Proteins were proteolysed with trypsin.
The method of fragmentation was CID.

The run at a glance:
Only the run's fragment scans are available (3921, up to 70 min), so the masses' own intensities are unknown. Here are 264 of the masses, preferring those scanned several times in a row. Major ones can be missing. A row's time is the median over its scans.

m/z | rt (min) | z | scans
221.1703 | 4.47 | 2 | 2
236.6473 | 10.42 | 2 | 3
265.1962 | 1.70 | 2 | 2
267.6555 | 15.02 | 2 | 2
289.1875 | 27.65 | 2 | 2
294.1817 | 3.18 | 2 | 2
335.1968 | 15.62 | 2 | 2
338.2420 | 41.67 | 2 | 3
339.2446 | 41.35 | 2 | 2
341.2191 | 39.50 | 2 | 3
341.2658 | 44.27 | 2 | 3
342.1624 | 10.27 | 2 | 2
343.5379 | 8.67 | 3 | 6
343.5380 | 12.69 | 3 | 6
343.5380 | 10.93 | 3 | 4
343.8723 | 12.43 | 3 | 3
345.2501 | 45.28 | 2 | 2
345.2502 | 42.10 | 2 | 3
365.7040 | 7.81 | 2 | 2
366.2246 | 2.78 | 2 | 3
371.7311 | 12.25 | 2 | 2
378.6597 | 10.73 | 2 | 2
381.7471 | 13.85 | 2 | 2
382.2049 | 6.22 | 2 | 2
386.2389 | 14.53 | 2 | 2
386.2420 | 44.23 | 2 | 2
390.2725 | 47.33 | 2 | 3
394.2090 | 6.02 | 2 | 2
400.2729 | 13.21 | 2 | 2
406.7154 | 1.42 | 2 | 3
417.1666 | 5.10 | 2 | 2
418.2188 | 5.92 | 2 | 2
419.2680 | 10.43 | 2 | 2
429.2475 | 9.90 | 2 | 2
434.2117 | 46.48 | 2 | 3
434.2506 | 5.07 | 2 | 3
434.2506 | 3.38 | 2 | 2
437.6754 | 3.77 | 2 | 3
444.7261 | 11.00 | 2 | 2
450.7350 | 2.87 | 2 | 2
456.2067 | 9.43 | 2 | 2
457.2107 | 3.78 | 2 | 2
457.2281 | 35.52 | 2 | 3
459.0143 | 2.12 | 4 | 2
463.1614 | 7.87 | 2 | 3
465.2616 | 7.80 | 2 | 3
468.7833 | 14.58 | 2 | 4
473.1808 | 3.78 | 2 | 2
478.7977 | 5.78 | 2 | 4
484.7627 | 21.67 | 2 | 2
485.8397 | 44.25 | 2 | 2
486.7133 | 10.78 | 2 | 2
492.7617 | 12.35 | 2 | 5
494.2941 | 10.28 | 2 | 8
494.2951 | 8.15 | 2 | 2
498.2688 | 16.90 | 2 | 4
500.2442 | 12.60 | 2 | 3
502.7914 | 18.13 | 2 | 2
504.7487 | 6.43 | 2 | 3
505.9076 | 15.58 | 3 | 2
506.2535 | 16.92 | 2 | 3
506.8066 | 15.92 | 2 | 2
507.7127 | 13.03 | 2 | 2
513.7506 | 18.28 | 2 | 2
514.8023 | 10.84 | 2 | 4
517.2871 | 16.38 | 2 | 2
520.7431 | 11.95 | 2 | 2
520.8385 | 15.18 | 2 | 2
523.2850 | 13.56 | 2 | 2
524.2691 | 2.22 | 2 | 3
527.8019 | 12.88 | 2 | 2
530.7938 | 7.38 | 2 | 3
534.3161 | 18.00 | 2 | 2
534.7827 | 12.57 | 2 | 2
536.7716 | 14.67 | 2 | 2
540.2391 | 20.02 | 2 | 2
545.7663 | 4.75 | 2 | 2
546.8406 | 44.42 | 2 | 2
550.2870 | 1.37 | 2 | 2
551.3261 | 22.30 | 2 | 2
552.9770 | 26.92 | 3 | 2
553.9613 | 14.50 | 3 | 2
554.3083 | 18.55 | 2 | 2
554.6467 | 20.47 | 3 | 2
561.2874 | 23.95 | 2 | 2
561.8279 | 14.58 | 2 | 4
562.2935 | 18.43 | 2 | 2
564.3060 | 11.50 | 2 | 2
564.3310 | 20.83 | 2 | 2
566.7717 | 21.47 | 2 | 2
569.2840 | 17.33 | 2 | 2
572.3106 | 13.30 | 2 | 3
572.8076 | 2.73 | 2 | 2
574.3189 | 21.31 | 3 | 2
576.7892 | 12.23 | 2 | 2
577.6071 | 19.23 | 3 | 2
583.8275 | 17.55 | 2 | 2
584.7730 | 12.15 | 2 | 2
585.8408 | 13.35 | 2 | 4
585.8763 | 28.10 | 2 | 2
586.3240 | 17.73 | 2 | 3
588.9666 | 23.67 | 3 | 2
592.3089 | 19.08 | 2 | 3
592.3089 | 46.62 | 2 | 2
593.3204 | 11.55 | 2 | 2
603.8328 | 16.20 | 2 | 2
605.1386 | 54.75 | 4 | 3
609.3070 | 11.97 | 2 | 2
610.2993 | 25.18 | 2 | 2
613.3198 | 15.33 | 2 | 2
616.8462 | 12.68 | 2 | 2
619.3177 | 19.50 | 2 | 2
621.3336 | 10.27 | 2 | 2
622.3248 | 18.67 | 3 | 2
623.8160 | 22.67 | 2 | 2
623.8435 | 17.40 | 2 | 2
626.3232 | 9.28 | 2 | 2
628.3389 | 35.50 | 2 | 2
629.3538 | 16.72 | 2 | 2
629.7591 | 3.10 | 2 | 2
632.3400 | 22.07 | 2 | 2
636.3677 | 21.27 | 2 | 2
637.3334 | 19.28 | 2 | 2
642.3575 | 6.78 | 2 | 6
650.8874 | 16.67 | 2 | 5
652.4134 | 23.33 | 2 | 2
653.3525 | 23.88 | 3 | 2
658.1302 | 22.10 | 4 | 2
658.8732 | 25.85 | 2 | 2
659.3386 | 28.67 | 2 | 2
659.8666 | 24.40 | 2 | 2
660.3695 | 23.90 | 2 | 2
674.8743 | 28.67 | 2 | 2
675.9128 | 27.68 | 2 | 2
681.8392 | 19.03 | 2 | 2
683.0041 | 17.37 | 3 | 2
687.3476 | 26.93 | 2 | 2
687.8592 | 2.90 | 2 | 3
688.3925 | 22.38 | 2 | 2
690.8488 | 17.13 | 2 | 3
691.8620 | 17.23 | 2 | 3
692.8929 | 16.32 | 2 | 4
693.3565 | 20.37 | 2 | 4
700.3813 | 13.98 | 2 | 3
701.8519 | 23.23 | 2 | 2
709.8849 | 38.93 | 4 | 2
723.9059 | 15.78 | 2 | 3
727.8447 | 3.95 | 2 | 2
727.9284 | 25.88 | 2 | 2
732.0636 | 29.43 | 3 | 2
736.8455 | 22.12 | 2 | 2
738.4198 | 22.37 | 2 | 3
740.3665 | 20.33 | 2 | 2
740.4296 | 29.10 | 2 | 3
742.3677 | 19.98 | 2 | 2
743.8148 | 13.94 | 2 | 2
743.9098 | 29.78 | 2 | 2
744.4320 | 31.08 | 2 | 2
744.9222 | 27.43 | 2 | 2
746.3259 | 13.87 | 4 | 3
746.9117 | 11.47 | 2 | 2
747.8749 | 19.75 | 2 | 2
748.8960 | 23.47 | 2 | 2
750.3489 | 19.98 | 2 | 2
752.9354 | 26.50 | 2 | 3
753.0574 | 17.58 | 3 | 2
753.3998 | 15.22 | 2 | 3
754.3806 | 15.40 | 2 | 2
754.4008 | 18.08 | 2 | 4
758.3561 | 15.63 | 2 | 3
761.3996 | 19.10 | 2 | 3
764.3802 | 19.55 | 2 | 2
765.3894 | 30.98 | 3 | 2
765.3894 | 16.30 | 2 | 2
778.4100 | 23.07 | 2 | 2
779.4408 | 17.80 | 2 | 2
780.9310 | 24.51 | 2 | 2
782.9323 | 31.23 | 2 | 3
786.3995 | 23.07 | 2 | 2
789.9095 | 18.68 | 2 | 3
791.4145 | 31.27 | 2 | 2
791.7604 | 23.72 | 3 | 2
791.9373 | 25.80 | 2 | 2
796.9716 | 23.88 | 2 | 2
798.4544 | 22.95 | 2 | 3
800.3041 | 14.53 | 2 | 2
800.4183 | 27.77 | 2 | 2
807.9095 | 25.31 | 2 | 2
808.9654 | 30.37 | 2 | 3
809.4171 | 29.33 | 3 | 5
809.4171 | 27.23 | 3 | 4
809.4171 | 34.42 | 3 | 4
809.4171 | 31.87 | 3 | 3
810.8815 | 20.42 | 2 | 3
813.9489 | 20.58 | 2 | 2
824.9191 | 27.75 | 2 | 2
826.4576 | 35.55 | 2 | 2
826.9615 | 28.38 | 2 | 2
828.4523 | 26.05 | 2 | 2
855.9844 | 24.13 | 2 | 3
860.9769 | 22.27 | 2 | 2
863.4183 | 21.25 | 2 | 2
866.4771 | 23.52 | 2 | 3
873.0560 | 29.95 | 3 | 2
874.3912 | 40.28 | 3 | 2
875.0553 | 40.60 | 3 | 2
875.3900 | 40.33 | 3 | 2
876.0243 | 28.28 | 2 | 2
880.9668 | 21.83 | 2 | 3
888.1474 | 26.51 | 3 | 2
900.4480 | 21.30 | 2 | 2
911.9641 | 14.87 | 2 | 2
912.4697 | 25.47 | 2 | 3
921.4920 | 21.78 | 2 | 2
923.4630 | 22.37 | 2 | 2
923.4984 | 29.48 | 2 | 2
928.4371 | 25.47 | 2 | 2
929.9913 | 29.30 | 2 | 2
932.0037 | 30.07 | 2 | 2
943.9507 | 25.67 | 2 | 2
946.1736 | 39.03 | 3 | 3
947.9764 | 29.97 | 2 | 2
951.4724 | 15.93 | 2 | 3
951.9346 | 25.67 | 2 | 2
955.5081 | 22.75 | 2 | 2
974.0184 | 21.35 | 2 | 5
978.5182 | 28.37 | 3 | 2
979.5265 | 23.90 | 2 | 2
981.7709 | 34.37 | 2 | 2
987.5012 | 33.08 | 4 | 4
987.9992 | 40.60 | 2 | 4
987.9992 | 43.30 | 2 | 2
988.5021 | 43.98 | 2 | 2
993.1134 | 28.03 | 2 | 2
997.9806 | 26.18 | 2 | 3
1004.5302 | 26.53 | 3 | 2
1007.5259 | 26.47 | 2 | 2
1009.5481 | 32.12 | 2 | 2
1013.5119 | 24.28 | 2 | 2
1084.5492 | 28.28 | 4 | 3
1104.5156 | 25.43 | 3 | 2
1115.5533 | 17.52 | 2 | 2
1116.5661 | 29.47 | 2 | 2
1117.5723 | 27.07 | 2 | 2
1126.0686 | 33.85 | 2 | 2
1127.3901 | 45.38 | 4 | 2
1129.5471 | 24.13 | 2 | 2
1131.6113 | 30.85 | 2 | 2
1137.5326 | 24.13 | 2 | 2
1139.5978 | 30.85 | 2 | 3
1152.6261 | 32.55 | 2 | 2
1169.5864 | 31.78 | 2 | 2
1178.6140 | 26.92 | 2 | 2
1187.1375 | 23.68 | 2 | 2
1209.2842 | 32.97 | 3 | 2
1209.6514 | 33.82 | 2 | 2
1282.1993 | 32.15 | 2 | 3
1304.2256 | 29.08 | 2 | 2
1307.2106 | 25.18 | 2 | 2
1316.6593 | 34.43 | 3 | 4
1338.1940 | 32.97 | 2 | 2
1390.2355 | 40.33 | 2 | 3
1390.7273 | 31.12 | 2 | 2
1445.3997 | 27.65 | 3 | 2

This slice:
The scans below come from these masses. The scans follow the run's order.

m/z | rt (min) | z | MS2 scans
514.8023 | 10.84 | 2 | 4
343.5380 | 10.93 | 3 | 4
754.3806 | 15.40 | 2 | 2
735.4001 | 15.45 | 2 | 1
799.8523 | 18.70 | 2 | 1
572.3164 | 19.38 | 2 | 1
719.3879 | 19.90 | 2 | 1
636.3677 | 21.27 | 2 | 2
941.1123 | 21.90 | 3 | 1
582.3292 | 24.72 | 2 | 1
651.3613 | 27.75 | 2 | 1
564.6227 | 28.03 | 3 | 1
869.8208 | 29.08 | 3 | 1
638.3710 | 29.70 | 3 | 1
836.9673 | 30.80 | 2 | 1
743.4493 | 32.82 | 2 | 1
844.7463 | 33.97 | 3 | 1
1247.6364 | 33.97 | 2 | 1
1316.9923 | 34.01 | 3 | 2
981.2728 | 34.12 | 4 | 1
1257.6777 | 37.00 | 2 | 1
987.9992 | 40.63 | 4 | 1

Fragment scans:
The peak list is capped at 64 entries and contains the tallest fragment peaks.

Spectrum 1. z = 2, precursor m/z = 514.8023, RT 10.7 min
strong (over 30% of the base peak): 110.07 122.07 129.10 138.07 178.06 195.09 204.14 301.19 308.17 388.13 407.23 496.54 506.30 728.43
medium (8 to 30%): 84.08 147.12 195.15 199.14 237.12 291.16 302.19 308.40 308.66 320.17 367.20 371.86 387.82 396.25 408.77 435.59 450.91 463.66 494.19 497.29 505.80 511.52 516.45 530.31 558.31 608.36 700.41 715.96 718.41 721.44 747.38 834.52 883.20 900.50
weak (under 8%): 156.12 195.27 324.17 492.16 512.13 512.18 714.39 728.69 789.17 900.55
Fragment ions: 84.08 (imm. K-NH3), 110.07 (imm. H), 129.10 (y1-H2O), 147.12 (y1), 195.09 (b2), 204.14 (y2), 301.19 (y3), 308.17 (b3), 505.80 (precursor-H2O(2+)), 506.30 (precursor-NH3(2+)), 558.31 (b5), 608.36 (y6), 721.44 (y7), 728.43 (b7), 834.52 (y8)
Best hit: GHILHGLPGK, 0.99

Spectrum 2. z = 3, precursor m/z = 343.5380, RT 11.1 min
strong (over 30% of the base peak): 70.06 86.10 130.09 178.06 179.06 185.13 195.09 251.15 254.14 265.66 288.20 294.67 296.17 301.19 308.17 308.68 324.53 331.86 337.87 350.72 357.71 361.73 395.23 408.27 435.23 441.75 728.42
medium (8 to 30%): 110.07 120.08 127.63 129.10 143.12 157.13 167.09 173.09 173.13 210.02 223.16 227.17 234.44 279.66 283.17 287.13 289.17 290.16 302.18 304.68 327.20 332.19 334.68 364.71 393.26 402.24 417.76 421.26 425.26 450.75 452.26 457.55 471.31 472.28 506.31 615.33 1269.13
Same neutral mass as scan 1, in a different charge state and at about the same time. Shared peaks include scan 1's b2, b3, b7 and y3.
Fragment ions: 70.06 (imm. P), 86.10 (imm. L/I), 110.07 (imm. H), 129.10 (y1-H2O), 130.09 (y1-NH3), 167.09 (a2), 195.09 (b2), 279.66 (b5(2+)), 290.16 (b3-H2O), 296.17 (y6-NH3(2+)), 301.19 (y3), 304.68 (y6(2+)), 308.17 (b3), 324.53 (y9(3+)), 364.71 (b7(2+)), 393.26 (a4), 417.76 (y8(2+)), 421.26 (b4), 441.75 (b9(2+)), 615.33 (b6), 728.42 (b7)
Best hit: GHILHGLPGK, 0.99

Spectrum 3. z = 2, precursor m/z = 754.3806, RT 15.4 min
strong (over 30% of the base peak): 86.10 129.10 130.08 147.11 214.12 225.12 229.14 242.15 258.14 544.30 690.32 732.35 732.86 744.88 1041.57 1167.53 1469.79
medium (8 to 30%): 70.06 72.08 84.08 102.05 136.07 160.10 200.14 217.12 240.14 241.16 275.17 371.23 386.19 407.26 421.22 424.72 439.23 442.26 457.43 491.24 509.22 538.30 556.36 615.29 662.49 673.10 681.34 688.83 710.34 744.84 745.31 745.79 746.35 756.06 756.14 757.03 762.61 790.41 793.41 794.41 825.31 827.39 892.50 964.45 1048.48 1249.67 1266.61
Fragment ions: 70.06 (imm. P), 72.08 (imm. V), 84.08 (imm. K-NH3), 86.10 (imm. L/I), 129.10 (y1-H2O), 130.08 (y1-NH3), 147.11 (y1), 225.12 (b2-NH3), 242.15 (b2), 442.26 (b4), 544.30 (y5), 688.83 (y13-H2O(2+)), 964.45 (b9), 1048.48 (y10-H2O), 1167.53 (y11), 1266.61 (y12)
Best hit: IQVTIQAGDQAPTK with a potassium ion in place of a proton (+37.956 Da) (unlocalised), 0.30

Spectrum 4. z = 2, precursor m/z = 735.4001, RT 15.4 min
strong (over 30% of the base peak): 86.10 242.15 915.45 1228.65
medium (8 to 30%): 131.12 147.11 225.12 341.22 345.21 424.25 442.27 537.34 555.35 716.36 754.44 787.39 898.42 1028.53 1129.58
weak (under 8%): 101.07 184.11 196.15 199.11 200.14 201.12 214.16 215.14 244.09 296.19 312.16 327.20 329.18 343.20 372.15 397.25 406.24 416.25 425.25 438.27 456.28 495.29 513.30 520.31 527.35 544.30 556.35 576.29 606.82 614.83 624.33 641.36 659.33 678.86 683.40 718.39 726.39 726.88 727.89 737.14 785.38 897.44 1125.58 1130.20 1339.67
Fragment ions: 86.10 (imm. L/I), 101.07 (imm. Q), 147.11 (y1), 199.11 (internal PT), 201.12 (internal VT), 214.16 (a2), 225.12 (b2-NH3), 242.15 (b2), 327.20 (y3-H2O), 341.22 (b3), 343.20 (internal TIQ), 345.21 (y3), 372.15 (internal QAGD), 416.25 (y4), 424.25 (b4-H2O), 442.27 (b4), 527.35 (a5), 537.34 (b5-H2O), 544.30 (y5), 555.35 (b5), 614.83 (y12(2+)), 659.33 (y6), 678.86 (y13(2+)), 683.40 (b6), 716.36 (y7), 726.39 (precursor-H2O(2+)), 726.88 (precursor-NH3(2+)), 754.44 (b7), 787.39 (y8), 897.44 (y9-H2O), 898.42 (y9-NH3), 915.45 (y9), 1028.53 (y10), 1125.58 (b11), 1129.58 (y11), 1228.65 (y12), 1339.67 (y13-NH3)
Best hit: IQVTIQAGDQAPTK, 0.99

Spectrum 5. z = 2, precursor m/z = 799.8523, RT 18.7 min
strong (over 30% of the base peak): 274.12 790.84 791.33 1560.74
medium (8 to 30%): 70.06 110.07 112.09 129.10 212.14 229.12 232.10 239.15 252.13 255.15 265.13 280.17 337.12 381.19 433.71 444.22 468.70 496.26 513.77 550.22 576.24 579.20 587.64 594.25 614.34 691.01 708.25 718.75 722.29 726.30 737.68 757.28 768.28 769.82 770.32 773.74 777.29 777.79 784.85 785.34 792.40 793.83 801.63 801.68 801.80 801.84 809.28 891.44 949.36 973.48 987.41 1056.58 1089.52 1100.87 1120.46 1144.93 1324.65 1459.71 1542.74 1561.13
Fragment ions: none made
Best hit: unassigned

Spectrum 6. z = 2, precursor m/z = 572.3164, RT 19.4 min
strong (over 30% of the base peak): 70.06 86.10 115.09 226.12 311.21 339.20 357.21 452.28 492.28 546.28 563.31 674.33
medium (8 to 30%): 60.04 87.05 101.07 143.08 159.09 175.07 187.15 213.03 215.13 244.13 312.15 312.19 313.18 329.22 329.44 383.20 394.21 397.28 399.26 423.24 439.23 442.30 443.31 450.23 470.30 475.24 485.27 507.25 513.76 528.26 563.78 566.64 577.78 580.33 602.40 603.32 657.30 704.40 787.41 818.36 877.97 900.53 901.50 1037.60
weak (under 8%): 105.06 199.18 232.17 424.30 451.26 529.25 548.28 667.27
Fragment ions: 86.10 (imm. L/I), 87.05 (imm. N), 101.07 (imm. Q), 115.09 (a2), 143.08 (b2), 159.09 (imm. W), 226.12 (b3-H2O), 244.13 (b3), 329.22 (a4), 339.20 (b4-H2O), 357.21 (b4), 394.21 (y6(2+)), 399.26 (internal ATLI), 452.28 (b5-H2O), 470.30 (b5), 475.24 (y3), 492.28 (y8-H2O(2+)), 528.26 (y4-H2O), 529.25 (y4-NH3), 546.28 (y4), 563.31 (precursor-H2O(2+)), 580.33 (b6-H2O), 657.30 (y5-NH3), 674.33 (y5), 787.41 (y6)
Best hit: AATLIQANWR, 0.99

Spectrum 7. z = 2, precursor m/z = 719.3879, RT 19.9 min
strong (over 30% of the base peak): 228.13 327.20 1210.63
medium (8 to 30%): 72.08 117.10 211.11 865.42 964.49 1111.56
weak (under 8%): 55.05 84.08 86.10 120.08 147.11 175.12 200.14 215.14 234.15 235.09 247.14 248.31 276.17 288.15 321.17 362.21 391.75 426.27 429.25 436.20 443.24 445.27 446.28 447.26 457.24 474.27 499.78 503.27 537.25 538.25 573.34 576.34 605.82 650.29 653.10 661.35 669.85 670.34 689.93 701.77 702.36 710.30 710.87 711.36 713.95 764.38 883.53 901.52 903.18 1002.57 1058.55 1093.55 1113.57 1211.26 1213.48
Fragment ions: 72.08 (imm. V), 84.08 (imm. K-NH3), 86.10 (imm. L/I), 120.08 (imm. F), 147.11 (y1), 200.14 (a2), 211.11 (b2-NH3), 215.14 (internal LT), 228.13 (b2), 234.15 (y2), 247.14 (internal VF), 321.17 (y3), 327.20 (b3), 436.20 (y4), 446.28 (a4), 457.24 (b4-NH3), 474.27 (b4), 537.25 (y5), 573.34 (b5), 605.82 (y11(2+)), 669.85 (y12(2+)), 710.87 (precursor-NH3(2+)), 764.38 (y7), 865.42 (y8), 901.52 (b8), 964.49 (y9), 1002.57 (b9), 1093.55 (y10-H2O), 1111.56 (y10), 1210.63 (y11)
Best hit: VQVFVTNLTDSSK, 0.90

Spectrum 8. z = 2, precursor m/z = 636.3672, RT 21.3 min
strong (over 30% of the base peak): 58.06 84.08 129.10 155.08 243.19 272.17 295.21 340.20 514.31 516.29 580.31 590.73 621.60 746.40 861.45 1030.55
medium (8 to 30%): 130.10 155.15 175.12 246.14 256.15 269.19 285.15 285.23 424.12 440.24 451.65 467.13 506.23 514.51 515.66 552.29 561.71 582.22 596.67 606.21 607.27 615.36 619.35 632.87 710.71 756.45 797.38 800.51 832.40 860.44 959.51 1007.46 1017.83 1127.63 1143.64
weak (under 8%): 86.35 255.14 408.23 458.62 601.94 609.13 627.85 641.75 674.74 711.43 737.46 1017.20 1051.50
Fragment ions: 84.08 (imm. K-NH3), 175.12 (y1), 272.17 (y2), 285.23 (a3), 295.21 (b3-H2O), 516.29 (y4), 615.36 (y5), 627.85 (precursor-NH3(2+)), 746.40 (y6), 756.45 (b7), 860.44 (y7), 959.51 (y8), 1030.55 (y9), 1143.64 (y10)
Best hit: KLAVNMVPFPR, 0.99

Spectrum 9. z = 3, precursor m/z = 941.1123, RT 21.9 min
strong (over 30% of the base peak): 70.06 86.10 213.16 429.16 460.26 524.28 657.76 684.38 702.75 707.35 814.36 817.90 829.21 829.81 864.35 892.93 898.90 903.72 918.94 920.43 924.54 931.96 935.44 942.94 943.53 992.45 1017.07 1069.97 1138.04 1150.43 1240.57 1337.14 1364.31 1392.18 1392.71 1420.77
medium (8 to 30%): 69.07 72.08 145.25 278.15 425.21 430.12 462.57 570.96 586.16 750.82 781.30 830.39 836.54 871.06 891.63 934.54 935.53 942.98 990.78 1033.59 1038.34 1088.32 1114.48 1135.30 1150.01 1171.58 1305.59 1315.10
Fragment ions: 72.08 (imm. V), 86.10 (imm. L/I), 213.16 (b2), 425.21 (y3), 524.28 (y4), 684.38 (b6), 781.30 (y12(2+)), 829.81 (y13-NH3(2+)), 934.54 (b8), 935.44 (precursor-NH3(3+)), 992.45 (y16-NH3(2+)), 1033.59 (b9), 1240.57 (y20(2+)), 1315.10 (b22-H2O(2+))
Best hit: IVETLQHIVLNNQQDFHDDVSYR with a calcium ion in place of two protons (+37.947 Da) (unlocalised), 0.40

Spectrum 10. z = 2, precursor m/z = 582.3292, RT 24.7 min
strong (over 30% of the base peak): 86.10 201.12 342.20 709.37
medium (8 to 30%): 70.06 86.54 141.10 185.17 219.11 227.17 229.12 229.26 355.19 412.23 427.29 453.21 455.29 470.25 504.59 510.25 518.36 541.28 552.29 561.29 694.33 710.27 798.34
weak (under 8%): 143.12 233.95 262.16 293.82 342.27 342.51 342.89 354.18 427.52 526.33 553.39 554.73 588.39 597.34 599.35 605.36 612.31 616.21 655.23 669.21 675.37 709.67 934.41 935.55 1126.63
Fragment ions: 70.06 (imm. P), 86.10 (imm. L/I), 201.12 (a2), 227.17 (internal LL), 229.12 (b2), 342.20 (b3), 355.19 (y7(2+)), 427.29 (a4), 453.21 (y4-NH3), 455.29 (b4), 470.25 (y4), 541.28 (y5), 605.36 (b6-H2O), 612.31 (y6), 709.37 (y7), 935.55 (y9)
Best hit: LDLLPAAASHR, 0.99

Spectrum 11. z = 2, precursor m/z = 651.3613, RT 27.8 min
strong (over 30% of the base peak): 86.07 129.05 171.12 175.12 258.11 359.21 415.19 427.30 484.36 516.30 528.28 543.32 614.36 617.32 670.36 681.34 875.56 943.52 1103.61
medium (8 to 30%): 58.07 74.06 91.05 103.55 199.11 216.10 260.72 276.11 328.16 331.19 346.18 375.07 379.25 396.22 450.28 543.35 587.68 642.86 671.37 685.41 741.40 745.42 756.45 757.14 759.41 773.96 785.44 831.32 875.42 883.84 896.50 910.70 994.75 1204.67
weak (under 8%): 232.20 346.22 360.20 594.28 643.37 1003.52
Fragment ions: 74.06 (imm. T), 175.12 (y1), 199.11 (b2), 328.16 (b3-H2O), 346.18 (b3), 359.21 (y3), 415.19 (b4-H2O), 528.28 (b5-H2O), 543.32 (y5), 614.36 (y6), 617.32 (b6), 642.86 (precursor-NH3(2+)), 670.36 (b7-H2O), 685.41 (y7), 741.40 (b8-H2O), 759.41 (b8), 943.52 (b10), 1103.61 (y11), 1204.67 (y12)
Best hit: PTFSLAAAALPSR, 0.99

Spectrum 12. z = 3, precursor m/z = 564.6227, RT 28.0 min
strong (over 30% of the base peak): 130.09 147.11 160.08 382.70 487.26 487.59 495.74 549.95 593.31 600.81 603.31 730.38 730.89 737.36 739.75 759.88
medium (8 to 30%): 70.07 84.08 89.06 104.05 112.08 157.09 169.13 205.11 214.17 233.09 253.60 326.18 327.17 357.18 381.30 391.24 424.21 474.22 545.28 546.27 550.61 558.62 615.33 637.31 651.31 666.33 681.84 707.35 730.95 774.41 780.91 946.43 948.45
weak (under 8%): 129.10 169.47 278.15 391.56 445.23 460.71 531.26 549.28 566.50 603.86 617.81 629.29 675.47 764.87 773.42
Fragment ions: 70.07 (imm. P), 84.08 (imm. K-NH3), 104.05 (imm. M), 130.09 (y1-NH3), 147.11 (y1), 233.09 (b2), 278.15 (y2), 391.24 (y3), 487.26 (y13(3+)), 558.62 (precursor-H2O(3+)), 603.31 (y5), 681.84 (y12(2+)), 730.38 (y13(2+)), 730.89 (y13(2+) M+1), 773.42 (y7), 780.91 (y14(2+))
Best hit: MTPVLLPEAVPDIMK, carrying a calcium ion in place of two protons (+37.947 Da) at an undetermined site, 0.90

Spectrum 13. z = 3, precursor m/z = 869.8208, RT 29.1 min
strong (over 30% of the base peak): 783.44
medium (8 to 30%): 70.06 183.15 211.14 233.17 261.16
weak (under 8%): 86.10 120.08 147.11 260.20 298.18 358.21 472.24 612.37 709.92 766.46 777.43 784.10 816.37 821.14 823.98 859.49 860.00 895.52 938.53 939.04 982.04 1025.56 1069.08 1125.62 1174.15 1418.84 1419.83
Fragment ions: 70.06 (imm. P), 86.10 (imm. L/I), 120.08 (imm. F), 147.11 (y1), 233.17 (a2), 260.20 (y2), 261.16 (b2), 298.18 (internal PIS), 358.21 (b3), 472.24 (internal PISSS), 709.92 (y13(2+)), 766.46 (y14(2+)), 823.98 (y15(2+)), 859.49 (y16(2+)), 860.00 (y16(2+) M+1), 938.53 (y18(2+)), 982.04 (y19(2+)), 1025.56 (y20(2+)), 1069.08 (y21(2+)), 1125.62 (y22(2+)), 1174.15 (y23(2+)), 1418.84 (y13), 1419.83 (y13 M+1)
Best hit: FLPISSSSAADIPVHIQIDAITALK, 0.99

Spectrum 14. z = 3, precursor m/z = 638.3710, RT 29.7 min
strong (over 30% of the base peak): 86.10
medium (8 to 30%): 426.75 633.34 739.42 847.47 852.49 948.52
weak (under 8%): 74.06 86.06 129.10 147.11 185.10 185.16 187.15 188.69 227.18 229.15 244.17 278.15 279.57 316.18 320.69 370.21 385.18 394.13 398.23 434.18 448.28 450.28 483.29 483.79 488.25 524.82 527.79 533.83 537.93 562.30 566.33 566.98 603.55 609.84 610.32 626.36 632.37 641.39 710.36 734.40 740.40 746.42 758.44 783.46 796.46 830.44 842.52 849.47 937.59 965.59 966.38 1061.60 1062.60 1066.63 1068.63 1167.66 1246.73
Fragment ions: 74.06 (y1(2+)), 86.10 (imm. L/I), 147.11 (y1), 185.10 (b3-H2O(2+)), 227.18 (internal LI), 278.15 (y2), 316.18 (internal ITT), 370.21 (b7(2+)), 426.75 (b8(2+)), 483.29 (b9(2+)), 524.82 (b10-H2O(2+)), 562.30 (y5), 632.37 (precursor-H2O(3+)), 633.34 (y6), 739.42 (b7), 746.42 (y7), 830.44 (y8-NH3), 847.47 (y8), 852.49 (b8), 937.59 (a9), 948.52 (y9), 965.59 (b9), 1061.60 (y10), 1066.63 (b10), 1167.66 (b11)
Best hit: ETRPALALITTIANVAMK, 0.99

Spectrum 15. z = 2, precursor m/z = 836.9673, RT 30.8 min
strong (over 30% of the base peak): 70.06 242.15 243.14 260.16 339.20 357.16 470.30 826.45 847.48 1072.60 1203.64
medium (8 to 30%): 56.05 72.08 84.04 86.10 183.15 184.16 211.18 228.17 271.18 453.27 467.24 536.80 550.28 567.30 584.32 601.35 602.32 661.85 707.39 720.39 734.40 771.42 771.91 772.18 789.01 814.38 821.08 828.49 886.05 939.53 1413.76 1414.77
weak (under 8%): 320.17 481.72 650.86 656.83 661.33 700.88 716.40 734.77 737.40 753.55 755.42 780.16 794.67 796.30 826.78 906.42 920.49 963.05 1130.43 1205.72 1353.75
Fragment ions: 70.06 (imm. P), 72.08 (imm. V), 84.04 (imm. Q-NH3), 86.10 (imm. L/I), 242.15 (y2-H2O), 243.14 (y2-NH3), 260.16 (y2), 320.17 (b2), 339.20 (internal LPQ), 357.16 (internal PQM), 453.27 (y4-NH3), 467.24 (b3), 470.30 (y4), 536.80 (b9(2+)), 584.32 (y5-NH3), 601.35 (y5), 602.32 (b10(2+)), 707.39 (b12(2+)), 716.40 (b6-H2O), 734.40 (b6), 771.42 (b13(2+)), 826.45 (y7), 847.48 (b7), 939.53 (y8), 1072.60 (b9), 1203.64 (b10), 1353.75 (y12), 1413.76 (b12), 1414.77 (b12 M+1)
Best hit: YRFPAVLPQMPLQL, 0.99

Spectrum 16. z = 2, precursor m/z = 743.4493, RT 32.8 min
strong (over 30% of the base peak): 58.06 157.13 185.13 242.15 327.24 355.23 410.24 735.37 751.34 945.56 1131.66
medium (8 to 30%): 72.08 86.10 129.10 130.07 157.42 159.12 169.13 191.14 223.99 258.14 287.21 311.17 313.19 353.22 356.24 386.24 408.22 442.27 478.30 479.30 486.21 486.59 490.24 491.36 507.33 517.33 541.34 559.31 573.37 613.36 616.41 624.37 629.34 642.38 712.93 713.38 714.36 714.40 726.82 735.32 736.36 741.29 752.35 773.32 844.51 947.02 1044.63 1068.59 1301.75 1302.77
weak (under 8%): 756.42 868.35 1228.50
Fragment ions: 86.10 (imm. L/I), 157.13 (a2), 185.13 (b2), 410.24 (b4-H2O), 541.34 (b5), 613.36 (y5-NH3), 624.37 (b6-H2O), 642.38 (b6), 945.56 (y8)
Best hit: IAKDLTTILTQLR, 0.85

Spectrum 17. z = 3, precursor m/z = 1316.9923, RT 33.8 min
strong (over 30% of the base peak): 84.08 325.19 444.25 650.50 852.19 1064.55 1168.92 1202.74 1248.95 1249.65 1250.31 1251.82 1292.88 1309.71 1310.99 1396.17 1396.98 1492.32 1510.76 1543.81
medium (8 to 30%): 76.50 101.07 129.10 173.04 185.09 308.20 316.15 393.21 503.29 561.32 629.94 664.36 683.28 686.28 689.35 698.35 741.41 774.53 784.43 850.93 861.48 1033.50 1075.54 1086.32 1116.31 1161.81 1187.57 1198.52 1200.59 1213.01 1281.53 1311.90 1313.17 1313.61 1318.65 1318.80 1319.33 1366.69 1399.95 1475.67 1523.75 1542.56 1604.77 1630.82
Fragment ions: 101.07 (imm. Q), 316.15 (b3), 444.25 (b4), 503.29 (y4), 689.35 (y6), 741.41 (b7), 850.93 (b16(2+)), 1310.99 (precursor-H2O(3+)), 1366.69 (y12), 1396.17 (b25(2+)), 1604.77 (y28(2+)), 1630.82 (b29(2+))
Best hit: SDLKPSLYVHTVATMGVNTEYFQ[+0.9840]HAVEIQGEVQTR, 0.10 / SDLKPSLYVHTVATMGVN[+0.9840]TEYFQHAVEIQGEVQTR, 0.10 / SDLKPSLYVHTVATMGVNTEYFQHAVEIQGEVQTR with an M+1 precursor, 0.10

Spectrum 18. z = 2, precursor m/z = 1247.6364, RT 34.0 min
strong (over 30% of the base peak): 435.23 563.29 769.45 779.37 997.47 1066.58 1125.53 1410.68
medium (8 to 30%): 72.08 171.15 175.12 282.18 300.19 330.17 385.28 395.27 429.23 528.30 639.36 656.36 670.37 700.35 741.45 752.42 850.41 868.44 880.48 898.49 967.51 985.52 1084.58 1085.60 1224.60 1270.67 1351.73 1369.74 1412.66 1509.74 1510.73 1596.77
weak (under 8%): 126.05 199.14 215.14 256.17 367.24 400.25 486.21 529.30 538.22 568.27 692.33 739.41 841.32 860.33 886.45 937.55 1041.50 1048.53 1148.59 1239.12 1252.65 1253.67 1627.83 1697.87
Fragment ions: 72.08 (imm. V), 171.15 (a2), 175.12 (y1), 199.14 (b2), 215.14 (internal TL), 282.18 (b3-H2O), 300.19 (b3), 395.27 (b4-H2O), 429.23 (internal VTLD), 435.23 (y3), 528.30 (b5), 563.29 (y4), 656.36 (b6), 692.33 (y5), 741.45 (a7), 752.42 (b7-NH3), 769.45 (b7), 779.37 (y6), 850.41 (y7), 880.48 (b8-H2O), 898.49 (b8), 967.51 (b9-H2O), 985.52 (b9), 997.47 (y8), 1041.50 (y17(2+)), 1066.58 (b10-H2O), 1084.58 (b10), 1125.53 (y9), 1224.60 (y10), 1239.12 (precursor-NH3(2+)), 1252.65 (b11-H2O), 1270.67 (b11), 1351.73 (b12-H2O), 1369.74 (b12), 1410.68 (y11), 1509.74 (y12), 1510.73 (y12 M+1), 1596.77 (y13), 1627.83 (b14-NH3), 1697.87 (b15-H2O)
Best hit: VVTLDQIESVWVQFASEQPYR, 0.99

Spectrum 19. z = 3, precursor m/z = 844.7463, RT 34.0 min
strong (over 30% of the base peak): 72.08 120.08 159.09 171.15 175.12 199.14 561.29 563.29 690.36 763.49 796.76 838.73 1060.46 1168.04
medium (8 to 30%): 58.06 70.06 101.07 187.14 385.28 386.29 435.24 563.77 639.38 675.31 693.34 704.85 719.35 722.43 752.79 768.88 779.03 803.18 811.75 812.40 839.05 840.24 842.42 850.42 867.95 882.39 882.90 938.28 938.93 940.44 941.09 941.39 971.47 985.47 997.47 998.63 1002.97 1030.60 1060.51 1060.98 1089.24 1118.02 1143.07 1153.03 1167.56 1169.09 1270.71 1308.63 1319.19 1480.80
Against scan 18, this peptide measures about 37.96 Da heavier. Shared peaks include that scan's b2, y1, y3, y4, y7 and y8. Shifted by that mass, divided by the ion's charge: scan 18's b11 to 1308.63, y17(2+) to 1060.46.
Fragment ions: 70.06 (imm. P), 72.08 (imm. V), 120.08 (imm. F), 159.09 (imm. W), 171.15 (a2), 175.12 (y1), 199.14 (b2), 435.24 (y3), 563.29 (y4), 675.31 (y5-NH3), 838.73 (precursor-H2O(3+)), 850.42 (y7), 882.39 (y14(2+)), 938.93 (y15(2+)), 997.47 (y8), 1002.97 (y16(2+)), 1060.46 (y17(2+)), 1167.56 (y19(2+)), 1308.63 (b11)
Best hit: VVTLDQIESVWVQFASEQPYR, carrying a potassium ion in place of a proton (+37.956 Da) at an undetermined site, 0.90

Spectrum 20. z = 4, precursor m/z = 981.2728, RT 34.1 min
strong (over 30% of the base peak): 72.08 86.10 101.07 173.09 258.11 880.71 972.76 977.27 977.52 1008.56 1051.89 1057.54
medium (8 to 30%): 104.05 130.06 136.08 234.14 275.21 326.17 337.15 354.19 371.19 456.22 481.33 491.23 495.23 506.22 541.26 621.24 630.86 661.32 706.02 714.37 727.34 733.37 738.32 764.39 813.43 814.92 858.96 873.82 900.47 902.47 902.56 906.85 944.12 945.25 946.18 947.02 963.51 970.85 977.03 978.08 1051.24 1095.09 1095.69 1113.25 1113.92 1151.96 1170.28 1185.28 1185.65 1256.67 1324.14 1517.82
Fragment ions: none made
Best hit: no reliable match

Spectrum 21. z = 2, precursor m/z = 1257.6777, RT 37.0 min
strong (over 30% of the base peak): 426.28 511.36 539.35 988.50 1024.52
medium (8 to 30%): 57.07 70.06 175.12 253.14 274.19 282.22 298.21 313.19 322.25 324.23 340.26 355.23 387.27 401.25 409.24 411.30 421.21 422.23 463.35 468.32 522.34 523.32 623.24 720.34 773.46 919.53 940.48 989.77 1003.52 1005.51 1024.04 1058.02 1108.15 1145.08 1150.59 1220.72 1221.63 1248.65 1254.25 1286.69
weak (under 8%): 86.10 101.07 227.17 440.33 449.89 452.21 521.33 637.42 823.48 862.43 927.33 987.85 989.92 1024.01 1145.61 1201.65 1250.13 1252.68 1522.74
Fragment ions: 70.06 (imm. P), 86.10 (imm. L/I), 175.12 (y1), 227.17 (b2), 274.19 (y2), 313.19 (internal IQA), 322.25 (b3-H2O), 340.26 (b3), 355.23 (internal LIQ), 387.27 (y3), 468.32 (b4), 511.36 (a5), 539.35 (b5), 773.46 (y6), 919.53 (b9), 988.50 (y17(2+)), 1003.52 (y8), 1024.01 (y18(2+)), 1150.59 (y9), 1221.63 (y10), 1248.65 (precursor-H2O(2+))
Best hit: LLIQAPPGEFLNAFDDLC[+57.0215]LLVR, 0.99

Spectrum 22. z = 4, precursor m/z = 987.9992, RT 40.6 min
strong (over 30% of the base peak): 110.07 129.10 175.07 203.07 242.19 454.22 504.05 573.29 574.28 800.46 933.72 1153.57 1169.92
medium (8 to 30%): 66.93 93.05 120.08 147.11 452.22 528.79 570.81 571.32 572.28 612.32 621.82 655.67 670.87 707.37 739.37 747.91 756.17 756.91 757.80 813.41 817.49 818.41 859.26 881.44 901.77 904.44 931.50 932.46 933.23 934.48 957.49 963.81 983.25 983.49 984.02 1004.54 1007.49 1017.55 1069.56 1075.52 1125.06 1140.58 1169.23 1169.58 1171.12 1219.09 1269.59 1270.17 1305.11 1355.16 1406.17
Fragment ions: 110.07 (imm. H), 120.08 (imm. F), 175.07 (a2), 203.07 (b2), 570.81 (b10(2+)), 612.32 (b11-H2O(2+)), 670.87 (b12(2+)), 739.37 (y13-H2O(2+)), 747.91 (b14-H2O(2+)), 756.91 (b14(2+)), 813.41 (b15-H2O(2+)), 818.41 (y7), 931.50 (y8), 957.49 (b18(2+)), 963.81 (b26(3+)), 983.49 (precursor-H2O(4+)), 1075.52 (y18(2+)), 1125.06 (y19(2+)), 1140.58 (b10), 1153.57 (y20(2+)), 1169.23 (y31(3+)), 1219.09 (y21(2+)), 1269.59 (y22(2+)), 1305.11 (y23(2+))
Best hit: SDLKPSLYVHTVATMGVNTEYFQHAVEIQ[+0.9840]GEVQTR, 0.50 / SDLKPSLYVHTVATMGVNTEYFQHAVEIQGEVQ[+0.9840]TR, 0.35

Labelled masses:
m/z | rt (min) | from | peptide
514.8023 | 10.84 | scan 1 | GHILHGLPGK
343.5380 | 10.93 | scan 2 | GHILHGLPGK
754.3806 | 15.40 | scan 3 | IQVTIQAGDQAPTK plus a potassium ion in place of a proton (+37.956 Da), site not determined (only a guess)
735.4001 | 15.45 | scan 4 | IQVTIQAGDQAPTK
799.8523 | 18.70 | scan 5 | not assigned
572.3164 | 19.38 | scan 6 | AATLIQANWR
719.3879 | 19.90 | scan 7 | VQVFVTNLTDSSK
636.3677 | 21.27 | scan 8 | KLAVNMVPFPR
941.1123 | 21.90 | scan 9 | IVETLQHIVLNNQQDFHDDVSYR plus a calcium ion in place of two protons (+37.947 Da), site not determined (only a guess)
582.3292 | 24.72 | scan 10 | LDLLPAAASHR
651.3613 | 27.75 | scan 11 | PTFSLAAAALPSR
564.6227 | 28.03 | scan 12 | MTPVLLPEAVPDIMK and a calcium ion in place of two protons (+37.947 Da), position not fixed by the fragments
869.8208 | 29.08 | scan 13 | FLPISSSSAADIPVHIQIDAITALK
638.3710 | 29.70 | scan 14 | ETRPALALITTIANVAMK
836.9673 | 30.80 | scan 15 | YRFPAVLPQMPLQL
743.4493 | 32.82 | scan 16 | IAKDLTTILTQLR
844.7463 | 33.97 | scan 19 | VVTLDQIESVWVQFASEQPYR plus a potassium ion in place of a proton (+37.956 Da), site not determined
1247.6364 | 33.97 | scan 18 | VVTLDQIESVWVQFASEQPYR
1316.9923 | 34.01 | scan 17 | SDLKPSLYVHTVATMGVNTEYFQ[+0.9840]HAVEIQGEVQTR (only a guess)
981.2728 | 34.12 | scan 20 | not assigned
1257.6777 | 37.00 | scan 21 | LLIQAPPGEFLNAFDDLC[+57.0215]LLVR
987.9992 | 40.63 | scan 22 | SDLKPSLYVHTVATMGVNTEYFQHAVEIQ[+0.9840]GEVQTR (site uncertain)